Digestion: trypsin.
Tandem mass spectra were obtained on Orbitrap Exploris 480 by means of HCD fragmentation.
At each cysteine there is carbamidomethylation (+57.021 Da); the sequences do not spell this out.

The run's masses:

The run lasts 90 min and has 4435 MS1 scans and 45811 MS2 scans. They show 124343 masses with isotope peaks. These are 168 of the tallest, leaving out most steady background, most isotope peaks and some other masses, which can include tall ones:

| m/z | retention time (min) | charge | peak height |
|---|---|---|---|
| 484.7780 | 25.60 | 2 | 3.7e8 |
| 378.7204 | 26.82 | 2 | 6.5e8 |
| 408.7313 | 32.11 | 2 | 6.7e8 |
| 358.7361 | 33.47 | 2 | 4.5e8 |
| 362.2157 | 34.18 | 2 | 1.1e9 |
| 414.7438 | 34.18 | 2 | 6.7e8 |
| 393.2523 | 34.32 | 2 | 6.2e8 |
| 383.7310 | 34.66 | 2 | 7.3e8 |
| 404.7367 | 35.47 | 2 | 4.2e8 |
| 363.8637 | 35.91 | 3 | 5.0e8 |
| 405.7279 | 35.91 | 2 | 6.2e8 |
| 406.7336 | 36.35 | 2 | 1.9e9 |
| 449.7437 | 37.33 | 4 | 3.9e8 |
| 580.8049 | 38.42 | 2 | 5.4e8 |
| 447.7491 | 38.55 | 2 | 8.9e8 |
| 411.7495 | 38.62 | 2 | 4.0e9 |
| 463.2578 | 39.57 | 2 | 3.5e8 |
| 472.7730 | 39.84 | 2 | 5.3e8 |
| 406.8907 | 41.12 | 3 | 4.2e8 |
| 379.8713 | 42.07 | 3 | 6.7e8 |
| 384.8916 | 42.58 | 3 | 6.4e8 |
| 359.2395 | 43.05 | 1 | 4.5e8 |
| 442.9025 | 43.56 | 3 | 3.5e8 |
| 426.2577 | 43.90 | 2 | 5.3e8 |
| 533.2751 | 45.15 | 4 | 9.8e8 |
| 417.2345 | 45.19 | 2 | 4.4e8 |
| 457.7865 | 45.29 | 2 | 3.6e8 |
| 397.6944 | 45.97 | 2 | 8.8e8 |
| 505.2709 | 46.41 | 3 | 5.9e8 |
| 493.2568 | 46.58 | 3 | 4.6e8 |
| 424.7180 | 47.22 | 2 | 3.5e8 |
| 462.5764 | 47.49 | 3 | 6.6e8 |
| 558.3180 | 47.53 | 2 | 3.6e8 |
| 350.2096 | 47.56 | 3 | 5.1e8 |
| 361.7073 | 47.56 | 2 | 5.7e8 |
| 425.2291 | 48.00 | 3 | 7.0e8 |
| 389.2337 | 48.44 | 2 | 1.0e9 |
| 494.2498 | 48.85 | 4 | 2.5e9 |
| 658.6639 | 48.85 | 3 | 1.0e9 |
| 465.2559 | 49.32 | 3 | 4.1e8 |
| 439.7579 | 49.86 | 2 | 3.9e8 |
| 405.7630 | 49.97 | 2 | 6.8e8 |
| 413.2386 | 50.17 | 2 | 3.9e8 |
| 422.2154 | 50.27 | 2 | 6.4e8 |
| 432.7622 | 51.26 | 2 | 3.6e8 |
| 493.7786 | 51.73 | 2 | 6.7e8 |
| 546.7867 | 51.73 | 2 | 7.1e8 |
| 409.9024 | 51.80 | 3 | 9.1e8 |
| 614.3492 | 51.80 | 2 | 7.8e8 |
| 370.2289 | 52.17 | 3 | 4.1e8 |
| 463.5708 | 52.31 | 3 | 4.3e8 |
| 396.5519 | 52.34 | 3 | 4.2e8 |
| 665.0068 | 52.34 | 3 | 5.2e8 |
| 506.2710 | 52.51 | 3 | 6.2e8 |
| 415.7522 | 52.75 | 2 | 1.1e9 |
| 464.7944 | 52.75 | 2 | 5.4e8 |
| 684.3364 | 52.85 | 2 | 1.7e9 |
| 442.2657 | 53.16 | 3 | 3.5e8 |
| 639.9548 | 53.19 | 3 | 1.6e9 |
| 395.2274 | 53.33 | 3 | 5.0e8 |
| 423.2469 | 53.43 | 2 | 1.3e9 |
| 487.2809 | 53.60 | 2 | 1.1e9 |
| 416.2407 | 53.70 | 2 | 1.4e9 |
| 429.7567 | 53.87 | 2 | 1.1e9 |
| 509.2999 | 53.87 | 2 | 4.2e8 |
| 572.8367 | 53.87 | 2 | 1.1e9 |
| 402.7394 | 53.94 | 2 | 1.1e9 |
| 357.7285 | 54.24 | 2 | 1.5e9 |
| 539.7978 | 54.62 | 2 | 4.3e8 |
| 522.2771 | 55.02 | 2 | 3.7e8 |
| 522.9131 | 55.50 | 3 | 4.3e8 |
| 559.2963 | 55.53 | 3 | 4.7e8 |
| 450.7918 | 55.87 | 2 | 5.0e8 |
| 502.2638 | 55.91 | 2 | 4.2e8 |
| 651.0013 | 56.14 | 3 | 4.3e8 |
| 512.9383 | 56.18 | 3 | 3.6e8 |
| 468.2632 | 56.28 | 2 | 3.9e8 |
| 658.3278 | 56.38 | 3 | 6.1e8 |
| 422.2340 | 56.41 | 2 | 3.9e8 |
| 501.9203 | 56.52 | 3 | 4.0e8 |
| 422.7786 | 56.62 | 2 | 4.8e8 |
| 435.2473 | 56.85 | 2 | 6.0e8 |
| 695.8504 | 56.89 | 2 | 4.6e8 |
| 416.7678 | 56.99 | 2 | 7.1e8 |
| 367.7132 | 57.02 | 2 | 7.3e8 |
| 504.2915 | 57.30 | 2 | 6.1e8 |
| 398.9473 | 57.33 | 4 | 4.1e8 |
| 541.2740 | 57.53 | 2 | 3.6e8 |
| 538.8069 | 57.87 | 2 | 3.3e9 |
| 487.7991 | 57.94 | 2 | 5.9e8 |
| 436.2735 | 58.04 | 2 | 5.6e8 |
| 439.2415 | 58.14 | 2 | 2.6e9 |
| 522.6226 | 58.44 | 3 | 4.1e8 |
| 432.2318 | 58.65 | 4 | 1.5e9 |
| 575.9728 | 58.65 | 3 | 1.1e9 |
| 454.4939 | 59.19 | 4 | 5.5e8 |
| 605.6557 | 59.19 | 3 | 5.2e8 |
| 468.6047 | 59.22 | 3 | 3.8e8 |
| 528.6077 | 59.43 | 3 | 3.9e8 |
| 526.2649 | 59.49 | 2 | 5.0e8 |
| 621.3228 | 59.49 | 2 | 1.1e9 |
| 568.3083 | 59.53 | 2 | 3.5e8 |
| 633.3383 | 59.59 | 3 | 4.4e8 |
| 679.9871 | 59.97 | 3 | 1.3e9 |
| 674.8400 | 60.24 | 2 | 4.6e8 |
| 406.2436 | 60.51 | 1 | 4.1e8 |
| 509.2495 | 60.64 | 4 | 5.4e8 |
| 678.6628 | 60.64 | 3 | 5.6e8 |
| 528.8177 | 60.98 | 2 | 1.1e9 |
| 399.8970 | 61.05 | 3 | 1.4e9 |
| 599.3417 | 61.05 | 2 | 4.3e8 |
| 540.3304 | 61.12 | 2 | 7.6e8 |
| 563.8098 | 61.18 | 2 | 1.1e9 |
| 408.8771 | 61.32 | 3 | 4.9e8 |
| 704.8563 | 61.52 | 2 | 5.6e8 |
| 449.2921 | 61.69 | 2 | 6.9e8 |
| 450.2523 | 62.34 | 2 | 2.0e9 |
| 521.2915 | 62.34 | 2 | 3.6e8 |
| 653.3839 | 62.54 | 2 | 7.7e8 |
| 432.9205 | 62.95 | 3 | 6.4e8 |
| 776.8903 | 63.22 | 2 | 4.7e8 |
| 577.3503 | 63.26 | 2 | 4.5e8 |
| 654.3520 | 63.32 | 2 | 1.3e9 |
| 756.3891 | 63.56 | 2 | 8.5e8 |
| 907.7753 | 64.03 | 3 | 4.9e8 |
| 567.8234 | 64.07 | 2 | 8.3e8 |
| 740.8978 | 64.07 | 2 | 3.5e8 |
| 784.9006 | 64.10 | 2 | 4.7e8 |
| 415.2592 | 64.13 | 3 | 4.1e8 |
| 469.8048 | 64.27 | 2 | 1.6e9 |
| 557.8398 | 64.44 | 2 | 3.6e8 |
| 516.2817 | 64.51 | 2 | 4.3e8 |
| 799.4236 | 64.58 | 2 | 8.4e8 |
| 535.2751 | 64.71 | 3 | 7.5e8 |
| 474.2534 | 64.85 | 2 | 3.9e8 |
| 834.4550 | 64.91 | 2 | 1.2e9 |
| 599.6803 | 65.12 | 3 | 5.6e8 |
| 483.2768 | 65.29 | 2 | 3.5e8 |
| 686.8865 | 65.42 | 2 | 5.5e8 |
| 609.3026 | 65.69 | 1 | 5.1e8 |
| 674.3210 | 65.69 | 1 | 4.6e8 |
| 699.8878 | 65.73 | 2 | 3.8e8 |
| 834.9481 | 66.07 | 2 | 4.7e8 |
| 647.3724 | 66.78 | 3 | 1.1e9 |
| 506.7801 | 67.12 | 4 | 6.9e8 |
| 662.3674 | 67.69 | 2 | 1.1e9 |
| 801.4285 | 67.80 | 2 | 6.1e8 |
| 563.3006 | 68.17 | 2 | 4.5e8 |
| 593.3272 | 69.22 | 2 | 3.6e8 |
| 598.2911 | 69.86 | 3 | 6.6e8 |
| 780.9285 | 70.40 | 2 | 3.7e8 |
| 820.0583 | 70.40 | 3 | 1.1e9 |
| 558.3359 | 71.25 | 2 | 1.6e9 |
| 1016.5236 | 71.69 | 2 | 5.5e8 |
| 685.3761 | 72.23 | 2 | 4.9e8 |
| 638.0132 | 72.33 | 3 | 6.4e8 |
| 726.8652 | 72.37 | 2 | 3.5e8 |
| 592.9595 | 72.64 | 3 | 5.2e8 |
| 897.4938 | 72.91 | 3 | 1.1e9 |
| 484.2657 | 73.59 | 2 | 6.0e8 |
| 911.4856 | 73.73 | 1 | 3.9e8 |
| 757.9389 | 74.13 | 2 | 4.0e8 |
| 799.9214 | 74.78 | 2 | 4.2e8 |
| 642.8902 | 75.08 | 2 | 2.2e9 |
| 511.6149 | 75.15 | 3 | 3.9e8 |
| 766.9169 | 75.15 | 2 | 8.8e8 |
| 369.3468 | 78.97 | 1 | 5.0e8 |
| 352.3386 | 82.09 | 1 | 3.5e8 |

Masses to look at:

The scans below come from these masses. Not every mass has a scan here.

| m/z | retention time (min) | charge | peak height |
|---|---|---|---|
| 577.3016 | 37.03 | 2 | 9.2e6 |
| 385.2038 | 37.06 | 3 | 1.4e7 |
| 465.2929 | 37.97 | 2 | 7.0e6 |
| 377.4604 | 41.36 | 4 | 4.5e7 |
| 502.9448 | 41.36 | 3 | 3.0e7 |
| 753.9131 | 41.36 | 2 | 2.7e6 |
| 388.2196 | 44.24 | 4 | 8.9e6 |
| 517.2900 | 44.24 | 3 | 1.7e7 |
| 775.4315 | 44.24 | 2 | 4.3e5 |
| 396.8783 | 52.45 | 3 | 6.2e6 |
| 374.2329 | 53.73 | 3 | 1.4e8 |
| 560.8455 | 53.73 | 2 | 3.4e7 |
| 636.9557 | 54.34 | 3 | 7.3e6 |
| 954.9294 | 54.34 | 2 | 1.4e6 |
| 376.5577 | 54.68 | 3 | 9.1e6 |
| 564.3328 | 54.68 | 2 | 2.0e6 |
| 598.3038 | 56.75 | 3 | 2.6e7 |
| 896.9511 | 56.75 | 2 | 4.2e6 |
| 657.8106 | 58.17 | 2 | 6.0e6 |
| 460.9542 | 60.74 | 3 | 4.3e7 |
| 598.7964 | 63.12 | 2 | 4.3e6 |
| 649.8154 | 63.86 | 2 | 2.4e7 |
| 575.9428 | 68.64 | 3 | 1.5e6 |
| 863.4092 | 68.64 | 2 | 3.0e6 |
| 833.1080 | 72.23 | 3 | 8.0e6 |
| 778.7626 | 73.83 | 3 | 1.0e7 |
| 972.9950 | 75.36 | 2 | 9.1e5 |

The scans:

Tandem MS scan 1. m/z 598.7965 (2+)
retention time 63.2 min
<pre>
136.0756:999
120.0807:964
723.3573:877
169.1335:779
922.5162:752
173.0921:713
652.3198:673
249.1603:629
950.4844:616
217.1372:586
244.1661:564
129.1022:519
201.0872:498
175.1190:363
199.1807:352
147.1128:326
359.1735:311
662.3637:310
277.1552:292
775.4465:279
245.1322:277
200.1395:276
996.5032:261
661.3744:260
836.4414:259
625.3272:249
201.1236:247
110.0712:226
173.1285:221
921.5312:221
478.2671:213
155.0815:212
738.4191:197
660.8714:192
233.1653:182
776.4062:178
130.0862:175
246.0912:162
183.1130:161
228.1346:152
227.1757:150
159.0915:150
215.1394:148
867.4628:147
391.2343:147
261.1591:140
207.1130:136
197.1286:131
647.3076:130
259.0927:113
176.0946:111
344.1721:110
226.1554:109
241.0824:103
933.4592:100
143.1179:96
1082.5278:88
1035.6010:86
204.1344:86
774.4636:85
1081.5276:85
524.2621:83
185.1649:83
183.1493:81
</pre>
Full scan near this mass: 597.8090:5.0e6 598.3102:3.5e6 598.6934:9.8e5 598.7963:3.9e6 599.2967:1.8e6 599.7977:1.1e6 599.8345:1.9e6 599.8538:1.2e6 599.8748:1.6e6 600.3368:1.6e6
Candidate peptides: {"AEEELFSFPK": "almost certain, 99%"}
Annotation: 120.08 imm(F), 173.09 a2, 244.17 y2, 129.10 y1-18, 201.09 b2, 147.11 y1, 996.50 y8, 478.27 y4, 738.42 y6, 130.09 y1-17, 867.46 y7, 391.23 y3, 226.16 y2-18
Apparently also in the isolation window: LMNLAGAYWR, 2+, precursor 597.81. Ions: 175.12 y1, 245.13 b2, 359.17 b3, 524.26 y3, 652.32 y5, 723.36 y6, 836.44 y7, 950.48 y8, 1081.53 y9

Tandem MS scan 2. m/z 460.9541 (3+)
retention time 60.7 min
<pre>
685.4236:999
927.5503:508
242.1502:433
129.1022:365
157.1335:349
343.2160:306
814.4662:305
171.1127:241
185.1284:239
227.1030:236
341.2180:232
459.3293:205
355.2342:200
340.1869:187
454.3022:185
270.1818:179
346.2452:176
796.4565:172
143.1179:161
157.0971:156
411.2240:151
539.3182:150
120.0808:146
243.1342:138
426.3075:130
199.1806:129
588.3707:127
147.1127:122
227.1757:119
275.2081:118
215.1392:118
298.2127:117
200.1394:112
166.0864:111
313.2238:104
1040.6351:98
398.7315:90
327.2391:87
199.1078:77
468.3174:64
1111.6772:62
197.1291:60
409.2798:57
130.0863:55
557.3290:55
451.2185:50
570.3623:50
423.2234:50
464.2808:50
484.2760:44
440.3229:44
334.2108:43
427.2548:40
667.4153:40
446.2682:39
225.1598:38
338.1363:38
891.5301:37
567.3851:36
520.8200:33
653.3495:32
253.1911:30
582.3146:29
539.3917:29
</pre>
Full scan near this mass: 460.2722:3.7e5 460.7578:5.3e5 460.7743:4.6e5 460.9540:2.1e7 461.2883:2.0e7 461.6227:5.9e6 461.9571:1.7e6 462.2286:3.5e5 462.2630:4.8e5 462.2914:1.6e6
Candidate peptides: {"VGLAILEPEIAKK": "almost certain, 99%"}
Annotation: 685.42 y6, 927.55 y8, 242.15 internal GLA, 129.10 a2, 157.13 internal LA-28, 343.22 y6^2, 814.47 y7, 171.11 internal GL, 185.13 internal LA, 227.10 internal EP, 341.22 b4, 459.33 y4, 355.23 internal GLAI, 340.19 internal LEP, 454.30 b5, 270.18 b3, 346.25 y3, 796.46 y7-18, 143.12 internal GL-28, 157.10 b2, 411.22 internal PEIA, 539.32 internal PEIAK, 243.13 internal LE, 426.31 a5, 199.18 internal IL-28, 588.37 y5, 147.11 y1, 227.18 internal IL, 275.21 y2, 215.14 internal LE-28, 298.21 internal LAI, 200.14 internal AK, 313.22 a4, 1040.64 y9, 398.73 y7-18^2, 199.11 internal EP-28, 1111.68 y10, 130.09 y1-17, 570.36 y5-18, 464.28 y8^2, 334.21 y6-18^2, 427.25 internal AILE, 667.42 y6-18, 567.39 b6, 520.82 y9^2, 539.39 a6

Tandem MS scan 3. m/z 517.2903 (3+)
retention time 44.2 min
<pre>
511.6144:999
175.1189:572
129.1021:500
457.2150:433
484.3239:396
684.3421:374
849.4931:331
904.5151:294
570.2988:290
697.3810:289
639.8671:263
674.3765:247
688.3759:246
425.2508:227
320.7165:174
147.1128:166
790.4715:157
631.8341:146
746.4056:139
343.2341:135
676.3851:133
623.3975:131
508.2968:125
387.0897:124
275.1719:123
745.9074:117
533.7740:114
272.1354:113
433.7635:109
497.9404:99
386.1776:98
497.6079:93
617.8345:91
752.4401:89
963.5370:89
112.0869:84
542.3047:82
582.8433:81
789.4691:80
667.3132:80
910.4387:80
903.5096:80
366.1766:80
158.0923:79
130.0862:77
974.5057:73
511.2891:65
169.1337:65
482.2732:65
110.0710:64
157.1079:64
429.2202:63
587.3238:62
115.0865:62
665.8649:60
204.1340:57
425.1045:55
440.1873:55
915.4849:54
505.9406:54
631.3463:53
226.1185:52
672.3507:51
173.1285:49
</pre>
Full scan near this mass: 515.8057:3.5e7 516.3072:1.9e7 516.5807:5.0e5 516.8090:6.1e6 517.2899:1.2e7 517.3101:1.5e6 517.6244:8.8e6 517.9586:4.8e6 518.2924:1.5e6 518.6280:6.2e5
Candidate peptides: {"RDNALNPERPVLR": "almost certain, 99%"}
Annotation: 511.61 prec-17^3, 175.12 y1, 457.22 b4, 484.32 y4, 684.34 b6, 849.49 y7-17, 570.30 b5, 697.38 y12^2, 639.87 y11^2, 688.38 b12^2, 425.25 y7-17^2, 320.72 y5^2, 631.83 b11^2, 623.40 y5-17, 533.77 b9^2, 272.14 b2, 433.76 y7^2, 386.18 b3, 752.44 y6-17, 963.54 y8-17, 112.09 imm(R-17), 542.30 a5, 582.84 y10^2, 667.31 b6-17, 910.44 b8, 158.09 y1-17, 511.29 prec-18^3, 482.27 y8-17^2, 157.11 y1-18, 429.22 a4, 440.19 b4-17

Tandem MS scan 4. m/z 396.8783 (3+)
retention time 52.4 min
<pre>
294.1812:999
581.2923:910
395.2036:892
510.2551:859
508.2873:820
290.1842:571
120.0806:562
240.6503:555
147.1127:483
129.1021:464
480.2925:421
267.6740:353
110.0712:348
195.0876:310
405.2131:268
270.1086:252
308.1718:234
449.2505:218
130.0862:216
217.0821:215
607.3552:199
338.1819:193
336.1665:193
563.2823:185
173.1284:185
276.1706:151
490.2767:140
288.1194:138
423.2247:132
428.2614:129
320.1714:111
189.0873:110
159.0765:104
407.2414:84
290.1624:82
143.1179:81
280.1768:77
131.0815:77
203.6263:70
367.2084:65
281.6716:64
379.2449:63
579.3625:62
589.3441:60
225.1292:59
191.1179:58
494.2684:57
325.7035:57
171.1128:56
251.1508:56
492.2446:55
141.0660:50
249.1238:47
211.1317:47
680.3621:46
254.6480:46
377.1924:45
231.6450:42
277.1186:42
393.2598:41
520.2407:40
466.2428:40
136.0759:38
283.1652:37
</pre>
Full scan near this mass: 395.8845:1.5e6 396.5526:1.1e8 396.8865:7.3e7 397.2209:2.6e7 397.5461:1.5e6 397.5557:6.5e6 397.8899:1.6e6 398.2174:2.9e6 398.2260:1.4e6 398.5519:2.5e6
Candidate peptides: {"FALEYHPGVR": "about even, 55%"}
Annotation: 120.08 imm(F), 110.07 imm(H), 428.26 y4, 191.12 a2, 136.08 imm(Y), 283.17 y5^2

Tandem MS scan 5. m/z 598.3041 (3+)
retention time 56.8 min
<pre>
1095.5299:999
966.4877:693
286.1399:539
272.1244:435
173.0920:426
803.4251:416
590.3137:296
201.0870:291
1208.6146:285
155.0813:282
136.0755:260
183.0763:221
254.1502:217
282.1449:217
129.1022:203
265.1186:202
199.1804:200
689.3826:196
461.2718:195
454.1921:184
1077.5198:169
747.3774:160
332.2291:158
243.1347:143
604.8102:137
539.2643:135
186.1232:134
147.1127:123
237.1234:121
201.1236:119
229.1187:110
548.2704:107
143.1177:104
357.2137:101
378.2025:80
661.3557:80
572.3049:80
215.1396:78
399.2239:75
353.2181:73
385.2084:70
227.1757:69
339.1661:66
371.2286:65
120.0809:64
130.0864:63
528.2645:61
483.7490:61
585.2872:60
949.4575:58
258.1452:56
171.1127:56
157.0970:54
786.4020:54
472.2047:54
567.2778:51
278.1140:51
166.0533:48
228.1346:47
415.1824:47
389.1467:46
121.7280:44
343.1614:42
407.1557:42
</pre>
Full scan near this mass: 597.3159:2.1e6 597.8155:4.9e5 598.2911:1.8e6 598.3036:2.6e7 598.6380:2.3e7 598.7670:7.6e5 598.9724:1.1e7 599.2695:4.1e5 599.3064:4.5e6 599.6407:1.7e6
Candidate peptides: {"EAVGDLIEYNVEEGKK": "almost certain, 99%"}
Annotation: 1095.53 y9, 966.49 y8, 286.14 internal GDL, 272.12 internal VGD, 173.09 a2, 803.43 y7, 590.31 y5, 201.09 b2, 1208.61 y10, 136.08 imm(Y), 183.08 b2-18, 282.14 b3-18, 129.10 y1-18, 199.18 internal LI-28, 689.38 y6, 461.27 y4, 454.19 b5-18, 1077.52 y9-18, 747.38 y13^2, 332.23 y3, 243.13 internal IE, 604.81 y10^2, 539.26 y9-18^2, 186.12 internal GK, 147.11 y1, 201.12 internal DL-28, 229.12 internal DL, 548.27 y9^2, 143.12 internal AV-28, 661.36 y11^2, 572.30 y5-18, 215.14 internal IE-28, 399.22 internal GDLI, 385.21 internal VGDL, 227.18 internal LI, 339.17 b4-18, 130.09 y1-17, 483.75 y8^2, 585.29 b6, 949.46 y8-17, 171.11 internal AV, 157.10 internal VG, 786.40 y7-17, 472.20 b5, 567.28 b6-18, 278.11 internal YN, 228.13 internal AVG, 415.18 internal VEEG, 389.15 internal EYN-18, 343.16 internal NVE, 407.16 internal EYN

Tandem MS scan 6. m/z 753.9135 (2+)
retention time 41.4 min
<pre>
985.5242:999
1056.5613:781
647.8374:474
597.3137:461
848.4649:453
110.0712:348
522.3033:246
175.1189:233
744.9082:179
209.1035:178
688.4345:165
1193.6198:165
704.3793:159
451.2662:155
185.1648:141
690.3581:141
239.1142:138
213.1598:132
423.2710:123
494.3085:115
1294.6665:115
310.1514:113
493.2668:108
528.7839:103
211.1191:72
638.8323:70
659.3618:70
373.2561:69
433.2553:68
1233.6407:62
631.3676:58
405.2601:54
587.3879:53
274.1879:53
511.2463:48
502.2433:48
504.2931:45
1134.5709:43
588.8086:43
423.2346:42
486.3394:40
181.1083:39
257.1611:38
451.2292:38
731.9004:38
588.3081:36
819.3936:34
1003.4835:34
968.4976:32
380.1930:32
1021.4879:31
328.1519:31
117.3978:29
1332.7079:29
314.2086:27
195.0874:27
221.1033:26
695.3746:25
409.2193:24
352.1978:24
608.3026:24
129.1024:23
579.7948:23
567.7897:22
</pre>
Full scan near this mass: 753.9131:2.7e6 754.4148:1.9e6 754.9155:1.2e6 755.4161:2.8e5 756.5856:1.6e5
Candidate peptides: {"VLTHAHCTTIVVR": "almost certain, 99%"}
Annotation: 985.52 y8, 1056.56 y9, 647.84 y11^2, 597.31 y10^2, 848.46 y7, 110.07 imm(H), 522.30 b5, 175.12 y1, 744.91 prec-18^2, 209.10 internal HA, 688.43 y6, 1193.62 y10, 704.38 y12^2, 451.27 b4, 185.16 a2, 239.11 internal TH, 213.16 b2, 423.27 a4, 494.31 a5, 1294.67 y11, 310.15 internal THA, 493.27 y8^2, 528.78 y9^2, 211.12 internal TH-28, 638.83 y11-18^2, 659.36 b6, 373.26 y3, 433.26 b4-18, 1233.64 b11, 631.37 a6, 587.39 y5, 274.19 y2, 511.25 b9^2, 502.24 b9-18^2, 504.29 b5-18, 1134.57 b10, 588.81 y10-18^2 M+1, 423.23 internal LTHA, 486.34 y4, 181.11 internal HA-28, 257.16 y2-17, 588.31 y10-18^2, 819.39 b7, 1003.48 b9-18, 968.50 y8-17, 1021.49 b9, 1332.71 b12, 314.21 b3, 221.10 internal TH-18, 695.37 y12-18^2, 352.20 internal LTH, 567.79 b10^2

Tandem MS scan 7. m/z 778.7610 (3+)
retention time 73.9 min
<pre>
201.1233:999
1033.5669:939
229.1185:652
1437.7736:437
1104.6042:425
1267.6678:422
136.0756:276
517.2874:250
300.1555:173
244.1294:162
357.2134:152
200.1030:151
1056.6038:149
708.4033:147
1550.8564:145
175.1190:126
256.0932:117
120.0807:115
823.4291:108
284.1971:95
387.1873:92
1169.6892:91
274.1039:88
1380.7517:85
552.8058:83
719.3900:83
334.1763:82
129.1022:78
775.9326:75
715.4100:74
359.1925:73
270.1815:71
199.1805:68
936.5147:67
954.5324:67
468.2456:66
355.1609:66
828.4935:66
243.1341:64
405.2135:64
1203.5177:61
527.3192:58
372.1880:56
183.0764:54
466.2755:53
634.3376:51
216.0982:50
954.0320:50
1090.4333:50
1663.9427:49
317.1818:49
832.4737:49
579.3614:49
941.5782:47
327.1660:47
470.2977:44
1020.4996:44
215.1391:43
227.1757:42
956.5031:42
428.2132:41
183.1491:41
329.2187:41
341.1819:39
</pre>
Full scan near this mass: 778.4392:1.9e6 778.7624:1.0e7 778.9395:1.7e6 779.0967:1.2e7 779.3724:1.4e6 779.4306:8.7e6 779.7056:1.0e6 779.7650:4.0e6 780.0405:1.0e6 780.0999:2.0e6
Candidate peptides: {"DLAQSGVIIGLYAPLDEIYKR": "almost certain, 99%"}
Annotation: 201.12 a2, 1033.57 y8, 229.12 b2, 1437.77 y12, 1104.60 y9, 1267.67 y10, 136.08 imm(Y), 517.29 y8^2, 300.16 b3, 244.13 internal SGV, 357.21 internal SGVI, 200.10 internal AQ, 708.40 y5, 1550.86 y13, 175.12 y1, 823.43 y6, 284.20 internal IIG, 1380.75 y11, 552.81 y9^2, 719.39 y12^2, 334.18 internal GLY, 775.93 y13^2, 270.18 internal GVI, 199.18 internal II-28, 936.51 y7, 954.53 b10, 243.13 internal EI, 405.21 internal GLYA, 372.19 internal QSGV, 466.28 y3, 634.34 y10^2, 216.10 internal QS, 954.03 y17^2, 1663.94 y14, 832.47 y14^2, 579.36 y4, 215.14 internal EI-28, 227.18 internal II, 428.21 b4
Apparently also in the isolation window: DTGLIDLINNVQLK, 2+, precursor 778.44. Ions: 274.10 b3, 387.19 b4, 715.41 y6, 828.49 y7, 941.58 y8, 1056.60 y9, 1169.69 y10

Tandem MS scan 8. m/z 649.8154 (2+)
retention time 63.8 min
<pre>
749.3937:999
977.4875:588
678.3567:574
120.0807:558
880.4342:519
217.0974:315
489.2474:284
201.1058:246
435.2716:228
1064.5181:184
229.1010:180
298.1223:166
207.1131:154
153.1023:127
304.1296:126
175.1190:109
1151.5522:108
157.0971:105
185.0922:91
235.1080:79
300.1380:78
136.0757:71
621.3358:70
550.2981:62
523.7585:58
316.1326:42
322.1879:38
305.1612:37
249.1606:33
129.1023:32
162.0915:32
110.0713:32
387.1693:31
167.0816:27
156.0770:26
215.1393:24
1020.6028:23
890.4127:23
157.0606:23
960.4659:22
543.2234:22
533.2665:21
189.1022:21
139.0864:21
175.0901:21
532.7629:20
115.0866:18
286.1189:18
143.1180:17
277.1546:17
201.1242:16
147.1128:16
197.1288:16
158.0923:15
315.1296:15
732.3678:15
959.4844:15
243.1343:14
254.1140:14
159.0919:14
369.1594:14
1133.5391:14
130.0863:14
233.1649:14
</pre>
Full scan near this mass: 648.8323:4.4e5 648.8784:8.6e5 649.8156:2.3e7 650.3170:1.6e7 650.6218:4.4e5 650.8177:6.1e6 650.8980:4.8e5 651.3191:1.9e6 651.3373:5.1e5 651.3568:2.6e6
Candidate peptides: {"FSSPMAGADLFR": "almost certain, 99%"}
Annotation: 749.39 y7, 977.49 y9, 678.36 y6, 120.08 imm(F), 880.43 y8, 217.10 b2-18, 489.25 y9^2, 201.11 internal PM-28, 435.27 y3, 1064.52 y10, 229.10 internal PM, 298.12 internal SPM-18, 207.11 a2, 304.13 b3-18, 175.12 y1, 1151.55 y11, 157.10 internal SP-28, 185.09 internal SP, 235.11 b2, 300.14 internal PMA, 621.34 y5, 550.30 y4, 523.76 y10-18^2, 316.13 internal SPM, 322.19 y2, 305.16 y2-17, 387.17 internal SPMA, 167.08 internal SP-18, 960.47 y9-17, 543.22 internal PMAGAD, 533.27 y4-17, 532.76 y10^2, 158.09 y1-17, 315.13 internal AGAD, 732.37 y7-17, 959.48 y9-18, 1133.54 y11-18

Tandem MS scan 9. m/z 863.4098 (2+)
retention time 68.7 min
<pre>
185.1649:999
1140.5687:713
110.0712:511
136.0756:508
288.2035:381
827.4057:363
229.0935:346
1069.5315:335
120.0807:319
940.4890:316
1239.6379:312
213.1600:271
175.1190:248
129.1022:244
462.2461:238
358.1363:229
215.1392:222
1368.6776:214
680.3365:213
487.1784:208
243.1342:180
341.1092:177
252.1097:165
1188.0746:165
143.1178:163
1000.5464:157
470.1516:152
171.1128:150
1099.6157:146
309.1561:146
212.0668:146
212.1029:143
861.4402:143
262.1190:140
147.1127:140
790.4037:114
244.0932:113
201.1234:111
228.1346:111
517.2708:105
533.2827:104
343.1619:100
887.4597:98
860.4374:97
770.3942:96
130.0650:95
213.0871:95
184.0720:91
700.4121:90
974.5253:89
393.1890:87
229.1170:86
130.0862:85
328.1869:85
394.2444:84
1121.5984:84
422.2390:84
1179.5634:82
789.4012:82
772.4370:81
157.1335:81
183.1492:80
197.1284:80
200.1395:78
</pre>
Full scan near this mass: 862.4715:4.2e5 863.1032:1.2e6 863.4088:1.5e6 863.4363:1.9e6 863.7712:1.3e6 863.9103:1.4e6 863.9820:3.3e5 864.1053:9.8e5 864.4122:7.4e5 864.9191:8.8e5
Candidate peptides: {"NNEEVAELFYNDLR": "almost certain, 99%"}
Annotation: 1140.57 y9, 136.08 imm(Y), 288.20 y2, 827.41 y6, 229.09 b2, 1069.53 y8, 120.08 imm(F), 940.49 y7, 1239.64 y10, 175.12 y1, 358.14 b3, 215.14 internal EL-28, 1368.68 y11, 680.34 y5, 487.18 b4, 243.13 internal EL, 341.11 b3-17, 143.12 internal VA-28, 470.15 b4-17, 171.11 internal VA, 212.07 b2-17, 244.09 internal NE, 201.12 internal EV-28, 517.27 y4, 343.16 internal NDL, 229.12 internal EV

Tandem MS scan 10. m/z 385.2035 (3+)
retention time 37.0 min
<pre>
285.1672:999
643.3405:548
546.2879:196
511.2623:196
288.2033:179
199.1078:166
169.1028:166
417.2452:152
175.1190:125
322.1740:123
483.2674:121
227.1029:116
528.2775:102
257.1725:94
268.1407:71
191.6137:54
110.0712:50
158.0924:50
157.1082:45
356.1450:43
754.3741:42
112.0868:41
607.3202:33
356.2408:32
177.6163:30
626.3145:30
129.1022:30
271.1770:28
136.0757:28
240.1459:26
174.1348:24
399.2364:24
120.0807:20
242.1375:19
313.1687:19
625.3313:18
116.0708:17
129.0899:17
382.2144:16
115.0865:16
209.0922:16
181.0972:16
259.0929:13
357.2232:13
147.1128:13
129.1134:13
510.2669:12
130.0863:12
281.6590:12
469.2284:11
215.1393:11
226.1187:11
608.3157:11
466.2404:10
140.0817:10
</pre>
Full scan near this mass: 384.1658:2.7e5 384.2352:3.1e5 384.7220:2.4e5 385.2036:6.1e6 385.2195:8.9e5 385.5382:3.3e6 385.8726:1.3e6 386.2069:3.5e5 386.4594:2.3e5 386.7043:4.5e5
Candidate peptides: {"RQPEPEELR": "almost certain, 99%"}
Annotation: 285.17 b2, 643.34 y5, 546.29 y4, 511.26 b4, 288.20 y2, 199.11 internal PE-28, 417.25 y3, 175.12 y1, 322.17 y5^2, 483.27 a4, 227.10 internal PE, 528.28 y4-18, 257.17 a2, 268.14 b2-17, 191.61 b3^2, 158.09 y1-17, 157.11 y1-18, 356.15 internal EPE, 754.37 y6-18, 112.09 imm(R-17), 626.31 y5-17, 271.18 y2-17, 399.24 y3-18, 313.17 y5-18^2, 625.33 y5-18, 209.09 internal PE-18, 259.09 internal EE, 129.11 a1, 469.23 internal PEEL, 226.12 internal QP, 608.32 b5

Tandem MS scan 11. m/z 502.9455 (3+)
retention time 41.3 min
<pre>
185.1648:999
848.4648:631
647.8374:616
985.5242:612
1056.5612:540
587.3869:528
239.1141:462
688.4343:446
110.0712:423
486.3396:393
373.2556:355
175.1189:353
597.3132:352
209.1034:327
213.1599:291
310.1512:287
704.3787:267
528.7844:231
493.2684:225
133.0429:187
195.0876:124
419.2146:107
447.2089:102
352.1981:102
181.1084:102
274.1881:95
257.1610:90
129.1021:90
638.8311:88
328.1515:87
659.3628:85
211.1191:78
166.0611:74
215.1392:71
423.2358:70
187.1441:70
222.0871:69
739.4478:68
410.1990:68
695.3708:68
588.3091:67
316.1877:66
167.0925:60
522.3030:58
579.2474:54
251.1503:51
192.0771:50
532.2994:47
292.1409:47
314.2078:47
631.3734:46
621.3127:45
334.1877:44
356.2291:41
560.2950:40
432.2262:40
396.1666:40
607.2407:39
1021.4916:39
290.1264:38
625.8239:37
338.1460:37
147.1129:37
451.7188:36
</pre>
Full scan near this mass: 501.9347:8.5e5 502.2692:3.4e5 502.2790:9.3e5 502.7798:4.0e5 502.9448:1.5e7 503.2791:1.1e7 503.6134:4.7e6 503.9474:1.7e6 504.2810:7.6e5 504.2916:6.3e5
Same neutral mass as scan 6, at another charge and at about the same time. Shared peaks include that scan's y7, y8, y8^2, y9, y9^2, y10^2, y11^2 and y12^2.
Candidate peptides: {"VLTHAHCTTIVVR": "almost certain, 99%"}
Annotation: 185.16 a2, 848.46 y7, 647.84 y11^2, 985.52 y8, 1056.56 y9, 587.39 y5, 239.11 internal TH, 688.43 y6, 110.07 imm(H), 486.34 y4, 373.26 y3, 175.12 y1, 597.31 y10^2, 209.10 internal HA, 213.16 b2, 310.15 internal THA, 704.38 y12^2, 528.78 y9^2, 493.27 y8^2, 133.04 imm(C(cam)), 447.21 internal THAH, 352.20 internal LTH, 181.11 internal HA-28, 274.19 y2, 257.16 y2-17, 638.83 y11-18^2, 659.36 b6, 211.12 internal TH-28, 215.14 internal LT, 423.24 internal LTHA, 187.14 internal LT-28, 410.20 b7^2, 695.37 y12-18^2, 588.31 y10-18^2, 316.19 internal TTI, 522.30 b5, 292.14 internal THA-18, 314.21 b3, 334.19 internal LTH-18, 356.23 y3-17, 432.23 y11^3, 1021.49 b9, 451.72 b8-18^2

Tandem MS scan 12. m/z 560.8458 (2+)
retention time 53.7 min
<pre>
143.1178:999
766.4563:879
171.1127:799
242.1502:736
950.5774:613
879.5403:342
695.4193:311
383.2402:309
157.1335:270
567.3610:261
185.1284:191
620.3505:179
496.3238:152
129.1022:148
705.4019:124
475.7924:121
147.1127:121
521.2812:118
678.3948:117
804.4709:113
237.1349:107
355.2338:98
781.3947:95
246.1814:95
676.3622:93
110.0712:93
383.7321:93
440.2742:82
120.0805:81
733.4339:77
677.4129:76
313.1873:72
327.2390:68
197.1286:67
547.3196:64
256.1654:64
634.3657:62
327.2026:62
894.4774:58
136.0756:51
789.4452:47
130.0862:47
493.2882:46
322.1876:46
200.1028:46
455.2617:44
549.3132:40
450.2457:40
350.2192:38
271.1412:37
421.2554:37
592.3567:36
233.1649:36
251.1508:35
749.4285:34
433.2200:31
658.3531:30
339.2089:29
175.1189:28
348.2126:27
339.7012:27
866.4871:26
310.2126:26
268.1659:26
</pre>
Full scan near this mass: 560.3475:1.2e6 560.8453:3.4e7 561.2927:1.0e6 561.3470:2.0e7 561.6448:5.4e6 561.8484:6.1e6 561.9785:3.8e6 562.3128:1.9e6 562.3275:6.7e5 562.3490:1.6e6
Candidate peptides: {"AVALAQALHVK": "almost certain, 99%"}
Annotation: 143.12 a2, 766.46 y7, 171.11 b2, 242.15 b3, 950.58 y9, 879.54 y8, 695.42 y6, 383.24 y3, 157.13 internal AL-28, 567.36 y5, 185.13 internal AL, 496.32 y4, 129.10 y1-18, 475.79 y9^2, 147.11 y1, 678.39 y6-17, 237.13 internal HV, 355.23 b4, 246.18 y2, 110.07 imm(H), 383.73 y7^2, 440.27 y8^2, 313.19 internal LAQ, 327.24 a4, 256.17 internal ALA, 130.09 y1-17, 322.19 internal ALH, 200.10 internal AQ, 450.25 internal QALH, 350.22 internal LHV, 271.14 internal AQA, 421.26 internal ALHV, 251.15 internal LH, 749.43 y7-17, 348.21 y6^2, 339.70 y6-17^2
Apparently also in the isolation window: VRQPNGELLETTIGR, 3+, precursor 561.64. Ions: 175.12 y1, 547.32 y5, 676.36 y6, 781.39 b7, 789.45 y7, 894.48 b8

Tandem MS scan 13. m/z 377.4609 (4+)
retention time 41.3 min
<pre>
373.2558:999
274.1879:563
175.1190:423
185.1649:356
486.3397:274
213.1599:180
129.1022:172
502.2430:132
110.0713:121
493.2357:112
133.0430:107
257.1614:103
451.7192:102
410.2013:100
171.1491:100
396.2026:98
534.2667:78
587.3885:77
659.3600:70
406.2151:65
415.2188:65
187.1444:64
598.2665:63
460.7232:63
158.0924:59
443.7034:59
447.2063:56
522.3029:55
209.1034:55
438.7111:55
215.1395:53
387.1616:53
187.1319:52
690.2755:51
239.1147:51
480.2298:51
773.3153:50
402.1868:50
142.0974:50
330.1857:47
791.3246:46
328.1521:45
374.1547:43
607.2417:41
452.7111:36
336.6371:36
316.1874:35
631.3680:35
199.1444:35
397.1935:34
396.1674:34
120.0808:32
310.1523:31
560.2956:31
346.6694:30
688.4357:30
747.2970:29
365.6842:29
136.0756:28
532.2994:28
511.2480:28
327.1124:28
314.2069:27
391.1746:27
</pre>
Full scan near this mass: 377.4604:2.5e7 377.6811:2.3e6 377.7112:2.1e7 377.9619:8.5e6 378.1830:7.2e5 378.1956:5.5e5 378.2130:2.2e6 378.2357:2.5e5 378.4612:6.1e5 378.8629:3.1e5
The same neutral mass as scan 11, at another charge and at about the same time. Shared peaks include scan 11's b6, b7^2, y1, y2, y3, y4, y5 and y6.
Candidate peptides: {"VLTHAHCTTIVVR": "almost certain, 99%"}
Annotation: 373.26 y3, 274.19 y2, 175.12 y1, 185.16 a2, 486.34 y4, 213.16 b2, 502.24 b9-18^2, 110.07 imm(H), 133.04 imm(C(cam)), 257.16 y2-17, 451.72 b8-18^2, 410.20 b7^2, 171.15 internal VV-28, 587.39 y5, 659.36 b6, 187.14 internal LT-28, 460.72 b8^2, 158.09 y1-17, 522.30 b5, 209.10 internal HA, 215.14 internal LT, 187.13 y3^2, 239.11 internal TH, 330.19 b6^2, 316.19 internal TTI, 631.37 a6, 199.14 internal VV, 310.15 internal THA, 688.44 y6, 511.25 b9^2, 314.21 b3

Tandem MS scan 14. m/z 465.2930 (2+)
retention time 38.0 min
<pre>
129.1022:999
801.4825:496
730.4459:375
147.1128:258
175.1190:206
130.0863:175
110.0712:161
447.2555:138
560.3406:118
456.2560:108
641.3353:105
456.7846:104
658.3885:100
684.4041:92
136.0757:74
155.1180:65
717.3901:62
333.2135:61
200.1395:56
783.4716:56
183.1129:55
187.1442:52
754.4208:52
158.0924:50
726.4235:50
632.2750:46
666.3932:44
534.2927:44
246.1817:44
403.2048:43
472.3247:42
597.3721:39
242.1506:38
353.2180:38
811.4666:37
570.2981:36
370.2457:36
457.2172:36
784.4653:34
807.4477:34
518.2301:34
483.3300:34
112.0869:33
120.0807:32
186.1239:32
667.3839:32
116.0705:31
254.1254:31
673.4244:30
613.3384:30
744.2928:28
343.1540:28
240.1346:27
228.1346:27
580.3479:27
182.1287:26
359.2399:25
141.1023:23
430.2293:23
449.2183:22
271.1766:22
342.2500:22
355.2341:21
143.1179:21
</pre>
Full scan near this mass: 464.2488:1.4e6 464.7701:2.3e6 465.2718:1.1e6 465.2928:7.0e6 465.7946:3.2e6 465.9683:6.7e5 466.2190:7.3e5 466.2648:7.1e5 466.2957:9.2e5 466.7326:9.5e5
Candidate peptides: {"KAGIINSVK": "almost certain, 99%"}
Annotation: 129.10 y1-18, 801.48 y8, 730.45 y7, 147.11 y1, 130.09 y1-17, 447.26 y4, 560.34 y5, 456.78 prec-17^2, 684.40 b7, 333.21 y3, 200.14 b2, 783.47 b8, 183.11 b2-17, 666.39 b7-18, 246.18 y2, 597.37 b6, 242.15 internal AGI, 353.22 b4-17, 370.25 b4, 483.33 b5, 667.38 b7-17, 673.42 y6, 240.13 b3-17, 228.13 internal IN, 580.35 b6-17, 182.13 b2-18, 430.23 y4-17, 342.25 a4, 355.23 internal AGII

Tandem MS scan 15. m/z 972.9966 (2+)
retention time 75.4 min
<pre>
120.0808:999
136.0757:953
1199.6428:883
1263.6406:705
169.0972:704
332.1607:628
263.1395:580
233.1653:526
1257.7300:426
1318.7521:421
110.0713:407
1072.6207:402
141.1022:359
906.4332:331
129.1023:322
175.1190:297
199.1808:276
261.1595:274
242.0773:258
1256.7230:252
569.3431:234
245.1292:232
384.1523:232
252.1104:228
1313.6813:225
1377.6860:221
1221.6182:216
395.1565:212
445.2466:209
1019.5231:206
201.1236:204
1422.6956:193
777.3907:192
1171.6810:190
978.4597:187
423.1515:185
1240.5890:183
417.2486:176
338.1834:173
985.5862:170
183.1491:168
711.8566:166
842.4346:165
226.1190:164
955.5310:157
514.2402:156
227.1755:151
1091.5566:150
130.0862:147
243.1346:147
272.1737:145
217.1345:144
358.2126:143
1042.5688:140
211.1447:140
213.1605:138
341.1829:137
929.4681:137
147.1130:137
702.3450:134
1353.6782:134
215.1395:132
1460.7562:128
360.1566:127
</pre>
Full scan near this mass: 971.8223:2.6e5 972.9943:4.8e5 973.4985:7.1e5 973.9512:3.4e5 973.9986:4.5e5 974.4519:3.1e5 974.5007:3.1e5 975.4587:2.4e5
Candidate peptides: {"FLPAYLEQNILEHNPF": "more likely than not, 80%"}
Annotation: 120.08 imm(F), 136.08 imm(Y), 332.16 internal PAY, 263.14 y2, 233.17 a2, 110.07 imm(H), 261.16 b2, 245.13 y2-18, 445.25 internal LPAY, 1240.59 y10, 514.24 y4, 358.21 b3, 702.35 internal PAYLEQ, 1353.68 y11, 360.16 y3-17

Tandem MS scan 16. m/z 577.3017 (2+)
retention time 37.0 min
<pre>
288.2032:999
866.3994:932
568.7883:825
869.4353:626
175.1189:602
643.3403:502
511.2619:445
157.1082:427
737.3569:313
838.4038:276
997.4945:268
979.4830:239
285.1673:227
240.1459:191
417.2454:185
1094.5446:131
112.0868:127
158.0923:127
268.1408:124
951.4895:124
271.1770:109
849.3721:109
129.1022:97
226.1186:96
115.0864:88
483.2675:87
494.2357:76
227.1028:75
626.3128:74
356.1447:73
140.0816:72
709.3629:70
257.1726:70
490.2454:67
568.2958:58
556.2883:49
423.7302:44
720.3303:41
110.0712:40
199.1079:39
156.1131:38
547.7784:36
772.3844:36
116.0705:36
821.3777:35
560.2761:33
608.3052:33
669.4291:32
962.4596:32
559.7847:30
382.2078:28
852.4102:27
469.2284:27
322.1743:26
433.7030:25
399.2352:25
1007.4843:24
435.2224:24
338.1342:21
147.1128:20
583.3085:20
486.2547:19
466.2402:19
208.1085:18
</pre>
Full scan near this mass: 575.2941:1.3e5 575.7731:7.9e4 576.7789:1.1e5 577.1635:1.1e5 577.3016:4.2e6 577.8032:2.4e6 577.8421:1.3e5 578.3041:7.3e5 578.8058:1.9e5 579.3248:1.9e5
The same neutral mass as scan 10, in a different charge state and at about the same time. Shared peaks include that scan's b2, b4, y1, y2, y3, y5 and y5^2.
Candidate peptides: {"RQPEPEELR": "almost certain, 99%"}
Annotation: 288.20 y2, 866.40 b7, 568.79 prec-17^2, 869.44 y7, 175.12 y1, 643.34 y5, 511.26 b4, 157.11 y1-18, 737.36 b6, 838.40 a7, 997.49 y8, 979.48 b8, 285.17 b2, 417.25 y3, 112.09 imm(R-17), 158.09 y1-17, 268.14 b2-17, 951.49 a8, 271.18 y2-17, 849.37 b7-17, 226.12 internal QP, 483.27 a4, 494.24 b4-17, 227.10 internal PE, 626.31 y5-17, 356.14 internal EPE, 709.36 a6, 257.17 a2, 490.25 b8^2, 568.30 prec-18^2, 720.33 b6-17, 199.11 internal PE-28, 772.38 y6, 962.46 b8-17, 852.41 y7-17, 469.23 internal PEEL, 322.17 y5^2, 433.70 b7^2, 399.24 y3-18, 435.22 y7^2, 338.13 internal EPE-18

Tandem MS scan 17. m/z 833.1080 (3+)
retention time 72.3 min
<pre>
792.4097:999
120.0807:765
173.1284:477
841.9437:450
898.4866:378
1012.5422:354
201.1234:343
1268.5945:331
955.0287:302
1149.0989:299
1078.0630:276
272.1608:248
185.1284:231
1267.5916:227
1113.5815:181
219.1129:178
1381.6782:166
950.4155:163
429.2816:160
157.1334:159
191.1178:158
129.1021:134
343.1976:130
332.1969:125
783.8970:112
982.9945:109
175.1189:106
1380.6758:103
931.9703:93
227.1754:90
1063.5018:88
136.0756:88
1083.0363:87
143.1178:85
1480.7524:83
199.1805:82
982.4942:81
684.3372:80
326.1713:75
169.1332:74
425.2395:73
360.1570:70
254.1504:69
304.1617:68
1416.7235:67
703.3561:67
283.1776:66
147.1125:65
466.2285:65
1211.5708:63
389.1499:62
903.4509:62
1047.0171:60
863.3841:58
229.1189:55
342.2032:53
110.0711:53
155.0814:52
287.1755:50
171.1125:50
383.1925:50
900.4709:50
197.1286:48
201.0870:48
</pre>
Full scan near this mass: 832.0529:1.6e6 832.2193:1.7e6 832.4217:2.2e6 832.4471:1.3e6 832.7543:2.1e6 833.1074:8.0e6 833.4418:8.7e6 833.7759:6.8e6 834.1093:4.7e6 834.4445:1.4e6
Candidate peptides: {"TVAAMDLLVPGVGEIIGGSQREER": "highly likely, 90%"}
Annotation: 792.41 y15^2, 173.13 a2, 841.94 y16^2, 898.49 y17^2, 1012.54 y19^2, 201.12 b2, 955.03 y18^2, 1149.10 y22^2, 1078.06 y20^2, 272.16 b3, 1113.58 y21^2, 343.20 b4, 783.90 y15-17^2, 175.12 y1, 227.18 internal LL, 143.12 internal VA-28, 199.18 internal LL-28, 684.34 b7-18, 169.13 internal VP-28, 360.16 internal MDL, 254.15 b3-18, 304.16 y2, 389.15 internal AAMD, 229.12 internal DL, 342.20 internal DLL, 155.08 internal PG, 171.11 internal VA, 197.13 internal VP
Apparently also in the isolation window: LAFAETGPVEVIGFLSCGGCPGKK, 3+, precursor 832.09. Ions: 147.11 y1, 185.13 b2, 332.20 b3, 429.28 y4, 703.36 y7, 863.38 y8, 950.42 y9, 1063.50 y10, 1267.59 y12, 1380.68 y13

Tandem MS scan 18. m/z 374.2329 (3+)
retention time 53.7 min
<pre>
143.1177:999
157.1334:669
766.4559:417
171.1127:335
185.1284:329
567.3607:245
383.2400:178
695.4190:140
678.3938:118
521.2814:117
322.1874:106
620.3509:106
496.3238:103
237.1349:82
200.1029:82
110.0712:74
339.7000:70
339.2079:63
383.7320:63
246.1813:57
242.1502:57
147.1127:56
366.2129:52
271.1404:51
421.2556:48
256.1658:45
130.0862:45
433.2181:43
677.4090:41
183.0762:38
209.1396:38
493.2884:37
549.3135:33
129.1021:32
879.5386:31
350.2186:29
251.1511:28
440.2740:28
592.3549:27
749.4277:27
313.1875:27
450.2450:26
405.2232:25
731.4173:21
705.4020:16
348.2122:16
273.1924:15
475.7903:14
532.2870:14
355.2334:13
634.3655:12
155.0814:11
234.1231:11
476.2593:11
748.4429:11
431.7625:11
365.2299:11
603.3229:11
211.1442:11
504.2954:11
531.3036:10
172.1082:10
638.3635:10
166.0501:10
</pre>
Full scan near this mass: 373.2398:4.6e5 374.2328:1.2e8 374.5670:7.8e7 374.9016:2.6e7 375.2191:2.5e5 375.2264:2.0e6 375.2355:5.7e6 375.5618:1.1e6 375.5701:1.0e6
The same neutral mass as scan 12, in a different charge state and at about the same time. Shared peaks include that scan's y5, y6, y6^2, y7, y7^2, y8, y8^2 and y9^2.
Candidate peptides: {"AVALAQALHVK": "almost certain, 99%"}
Annotation: 143.12 a2, 157.13 internal AL-28, 766.46 y7, 171.11 b2, 185.13 internal AL, 567.36 y5, 383.24 y3, 695.42 y6, 678.39 y6-17, 322.19 internal ALH, 496.32 y4, 237.13 internal HV, 200.10 internal AQ, 110.07 imm(H), 339.70 y6-17^2, 383.73 y7^2, 246.18 y2, 242.15 b3, 147.11 y1, 366.21 y3-17, 271.14 internal AQA, 421.26 internal ALHV, 256.17 internal ALA, 130.09 y1-17, 209.14 internal HV-28, 129.10 y1-18, 879.54 y8, 350.22 internal LHV, 251.15 internal LH, 440.27 y8^2, 749.43 y7-17, 313.19 internal LAQ, 450.25 internal QALH, 348.21 y6^2, 475.79 y9^2, 355.23 b4, 431.76 y8-17^2, 365.23 y3-18, 172.11 internal AQ-28

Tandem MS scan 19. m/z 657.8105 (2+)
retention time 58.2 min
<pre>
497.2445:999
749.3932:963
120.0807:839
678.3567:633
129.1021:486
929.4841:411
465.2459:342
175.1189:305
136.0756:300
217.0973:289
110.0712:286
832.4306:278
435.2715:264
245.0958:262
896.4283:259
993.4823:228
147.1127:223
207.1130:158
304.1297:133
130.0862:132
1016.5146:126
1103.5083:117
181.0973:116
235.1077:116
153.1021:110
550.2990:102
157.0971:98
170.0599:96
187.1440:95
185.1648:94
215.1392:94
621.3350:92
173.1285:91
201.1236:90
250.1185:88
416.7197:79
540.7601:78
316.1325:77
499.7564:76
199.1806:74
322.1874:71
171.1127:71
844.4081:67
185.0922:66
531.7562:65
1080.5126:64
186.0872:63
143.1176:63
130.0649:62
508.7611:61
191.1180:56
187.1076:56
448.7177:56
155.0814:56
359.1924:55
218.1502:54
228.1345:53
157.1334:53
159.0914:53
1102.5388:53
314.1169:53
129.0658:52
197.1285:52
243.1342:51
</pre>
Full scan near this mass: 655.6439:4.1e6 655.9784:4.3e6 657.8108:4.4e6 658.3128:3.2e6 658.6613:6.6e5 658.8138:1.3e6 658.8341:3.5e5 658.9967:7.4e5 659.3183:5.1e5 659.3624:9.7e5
Against scan 8, this peptide measures about 15.99 Da heavier. Recurring here: scan 8's b2, y1, y2, y3, y4, y5, y6 and y7. Moved by the same mass, divided by the ion's charge: that scan's y8 to 896.43, y9 to 993.48, y9^2 to 497.24, y10 to 1080.51, y10^2 to 540.76.
Candidate peptides: {"FSSPM(+15.99)AGADLFR": "almost certain, 99%"}
Annotation: 497.24 y9^2, 749.39 y7, 120.08 imm(F), 678.36 y6, 929.48 y9-64, 465.25 y9-64^2, 175.12 y1, 217.10 b2-18, 832.43 y8-64, 435.27 y3, 245.10 internal PM(+15.99), 896.43 y8, 993.48 y9, 207.11 a2, 304.13 b3-18, 1016.51 y10-64, 235.11 b2, 550.30 y4, 157.10 internal SP-28, 621.34 y5, 416.72 y8-64^2, 540.76 y10^2, 316.13 internal PM(+15.99)A, 322.19 y2, 185.09 internal SP, 531.76 y10-18^2, 1080.51 y10, 508.76 y10-64^2, 448.72 y8^2, 129.07 internal AG

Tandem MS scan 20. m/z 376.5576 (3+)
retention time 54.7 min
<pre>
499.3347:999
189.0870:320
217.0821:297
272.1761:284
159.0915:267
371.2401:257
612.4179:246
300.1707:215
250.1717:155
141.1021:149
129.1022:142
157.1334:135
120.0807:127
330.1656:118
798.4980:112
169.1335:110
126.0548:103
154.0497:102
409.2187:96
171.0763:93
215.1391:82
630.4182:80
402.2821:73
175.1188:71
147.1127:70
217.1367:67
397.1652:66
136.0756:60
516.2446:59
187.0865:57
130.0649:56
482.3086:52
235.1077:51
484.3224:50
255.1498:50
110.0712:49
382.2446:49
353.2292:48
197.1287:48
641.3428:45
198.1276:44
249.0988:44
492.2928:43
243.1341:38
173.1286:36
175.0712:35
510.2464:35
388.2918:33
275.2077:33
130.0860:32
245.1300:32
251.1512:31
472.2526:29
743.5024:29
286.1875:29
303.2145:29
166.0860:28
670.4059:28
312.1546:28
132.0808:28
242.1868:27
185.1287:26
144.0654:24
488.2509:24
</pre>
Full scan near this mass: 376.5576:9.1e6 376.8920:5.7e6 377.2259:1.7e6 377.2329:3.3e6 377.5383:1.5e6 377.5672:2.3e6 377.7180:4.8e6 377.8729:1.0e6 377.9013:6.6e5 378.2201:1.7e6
Candidate peptides: {"SEIWIPVRK": "almost certain, 99%"}
Annotation: 499.33 y4, 189.09 a2, 217.08 b2, 272.18 internal IW-28, 159.09 imm(W), 612.42 y5, 300.17 internal IW, 250.17 y4^2, 129.10 y1-18, 330.17 b3, 798.50 y6, 169.13 internal PV-28, 215.14 internal EI-28, 402.28 y3, 147.11 y1, 516.24 b4, 482.31 y4-17, 353.23 internal PVR, 197.13 internal PV, 243.13 internal EI, 130.09 y1-17, 286.19 y2-17, 303.21 y2, 312.15 b3-18, 488.25 a4

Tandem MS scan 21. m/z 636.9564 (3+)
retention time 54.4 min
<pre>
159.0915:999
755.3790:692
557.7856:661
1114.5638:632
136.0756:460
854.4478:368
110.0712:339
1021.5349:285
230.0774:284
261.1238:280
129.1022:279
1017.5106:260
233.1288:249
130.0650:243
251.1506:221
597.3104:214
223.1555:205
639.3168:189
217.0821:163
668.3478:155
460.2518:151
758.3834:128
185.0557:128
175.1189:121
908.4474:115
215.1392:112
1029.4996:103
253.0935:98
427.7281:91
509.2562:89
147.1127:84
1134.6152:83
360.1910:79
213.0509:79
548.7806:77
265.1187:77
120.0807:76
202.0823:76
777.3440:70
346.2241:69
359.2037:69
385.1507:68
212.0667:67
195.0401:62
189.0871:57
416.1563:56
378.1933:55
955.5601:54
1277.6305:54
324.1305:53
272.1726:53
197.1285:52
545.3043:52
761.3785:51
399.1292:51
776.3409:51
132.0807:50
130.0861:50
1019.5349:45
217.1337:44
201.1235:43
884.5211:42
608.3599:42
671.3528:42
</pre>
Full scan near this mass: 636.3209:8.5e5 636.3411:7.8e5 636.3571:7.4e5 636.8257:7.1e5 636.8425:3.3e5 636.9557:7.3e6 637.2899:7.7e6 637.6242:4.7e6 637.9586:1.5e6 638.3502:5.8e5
Candidate peptides: {"DNWSEYPYVSAHTSPR": "almost certain, 99%"}
Annotation: 159.09 imm(W), 755.38 y7, 557.79 y10^2, 1114.56 y10, 136.08 imm(Y), 854.45 y8, 110.07 imm(H), 230.08 b2, 261.12 internal YP, 1017.51 y9, 233.13 internal YP-28, 597.31 y5, 639.32 y11^2, 217.08 internal SE, 668.35 y6, 460.25 y4, 175.12 y1, 427.73 y8^2, 509.26 y9^2, 360.19 internal PYV, 213.05 b2-17, 548.78 y10-18^2, 202.08 a2, 359.20 y3, 212.07 b2-18, 189.09 internal TS, 416.16 b3, 378.19 y7^2, 1277.63 y11, 272.17 y2, 399.13 b3-17

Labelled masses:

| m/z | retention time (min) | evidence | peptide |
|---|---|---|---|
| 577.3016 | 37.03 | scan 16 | RQPEPEELR |
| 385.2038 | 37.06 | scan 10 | RQPEPEELR |
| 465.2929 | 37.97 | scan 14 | KAGIINSVK |
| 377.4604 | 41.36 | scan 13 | VLTHAHCTTIVVR |
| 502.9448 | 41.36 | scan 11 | VLTHAHCTTIVVR |
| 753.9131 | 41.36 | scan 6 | VLTHAHCTTIVVR |
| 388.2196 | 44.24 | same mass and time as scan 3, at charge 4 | RDNALNPERPVLR |
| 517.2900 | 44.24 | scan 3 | RDNALNPERPVLR |
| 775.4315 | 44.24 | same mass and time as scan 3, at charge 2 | RDNALNPERPVLR |
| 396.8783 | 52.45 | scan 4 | FALEYHPGVR (uncertain) |
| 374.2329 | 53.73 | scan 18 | AVALAQALHVK |
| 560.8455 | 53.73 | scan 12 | AVALAQALHVK |
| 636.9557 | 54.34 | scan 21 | DNWSEYPYVSAHTSPR |
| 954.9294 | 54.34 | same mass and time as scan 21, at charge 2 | DNWSEYPYVSAHTSPR |
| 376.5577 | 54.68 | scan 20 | SEIWIPVRK |
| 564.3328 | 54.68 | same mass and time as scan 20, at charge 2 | SEIWIPVRK |
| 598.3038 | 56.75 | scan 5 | EAVGDLIEYNVEEGKK |
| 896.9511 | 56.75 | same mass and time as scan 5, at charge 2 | EAVGDLIEYNVEEGKK |
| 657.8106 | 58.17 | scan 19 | FSSPM(+15.99)AGADLFR |
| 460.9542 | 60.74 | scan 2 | VGLAILEPEIAKK |
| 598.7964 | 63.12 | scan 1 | AEEELFSFPK |
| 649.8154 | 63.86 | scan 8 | FSSPMAGADLFR |
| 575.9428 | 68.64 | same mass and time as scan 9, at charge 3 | NNEEVAELFYNDLR |
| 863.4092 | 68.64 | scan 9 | NNEEVAELFYNDLR |
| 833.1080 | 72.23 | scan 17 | TVAAMDLLVPGVGEIIGGSQREER |
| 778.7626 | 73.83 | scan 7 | DLAQSGVIIGLYAPLDEIYKR |
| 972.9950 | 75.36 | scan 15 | FLPAYLEQNILEHNPF (uncertain) |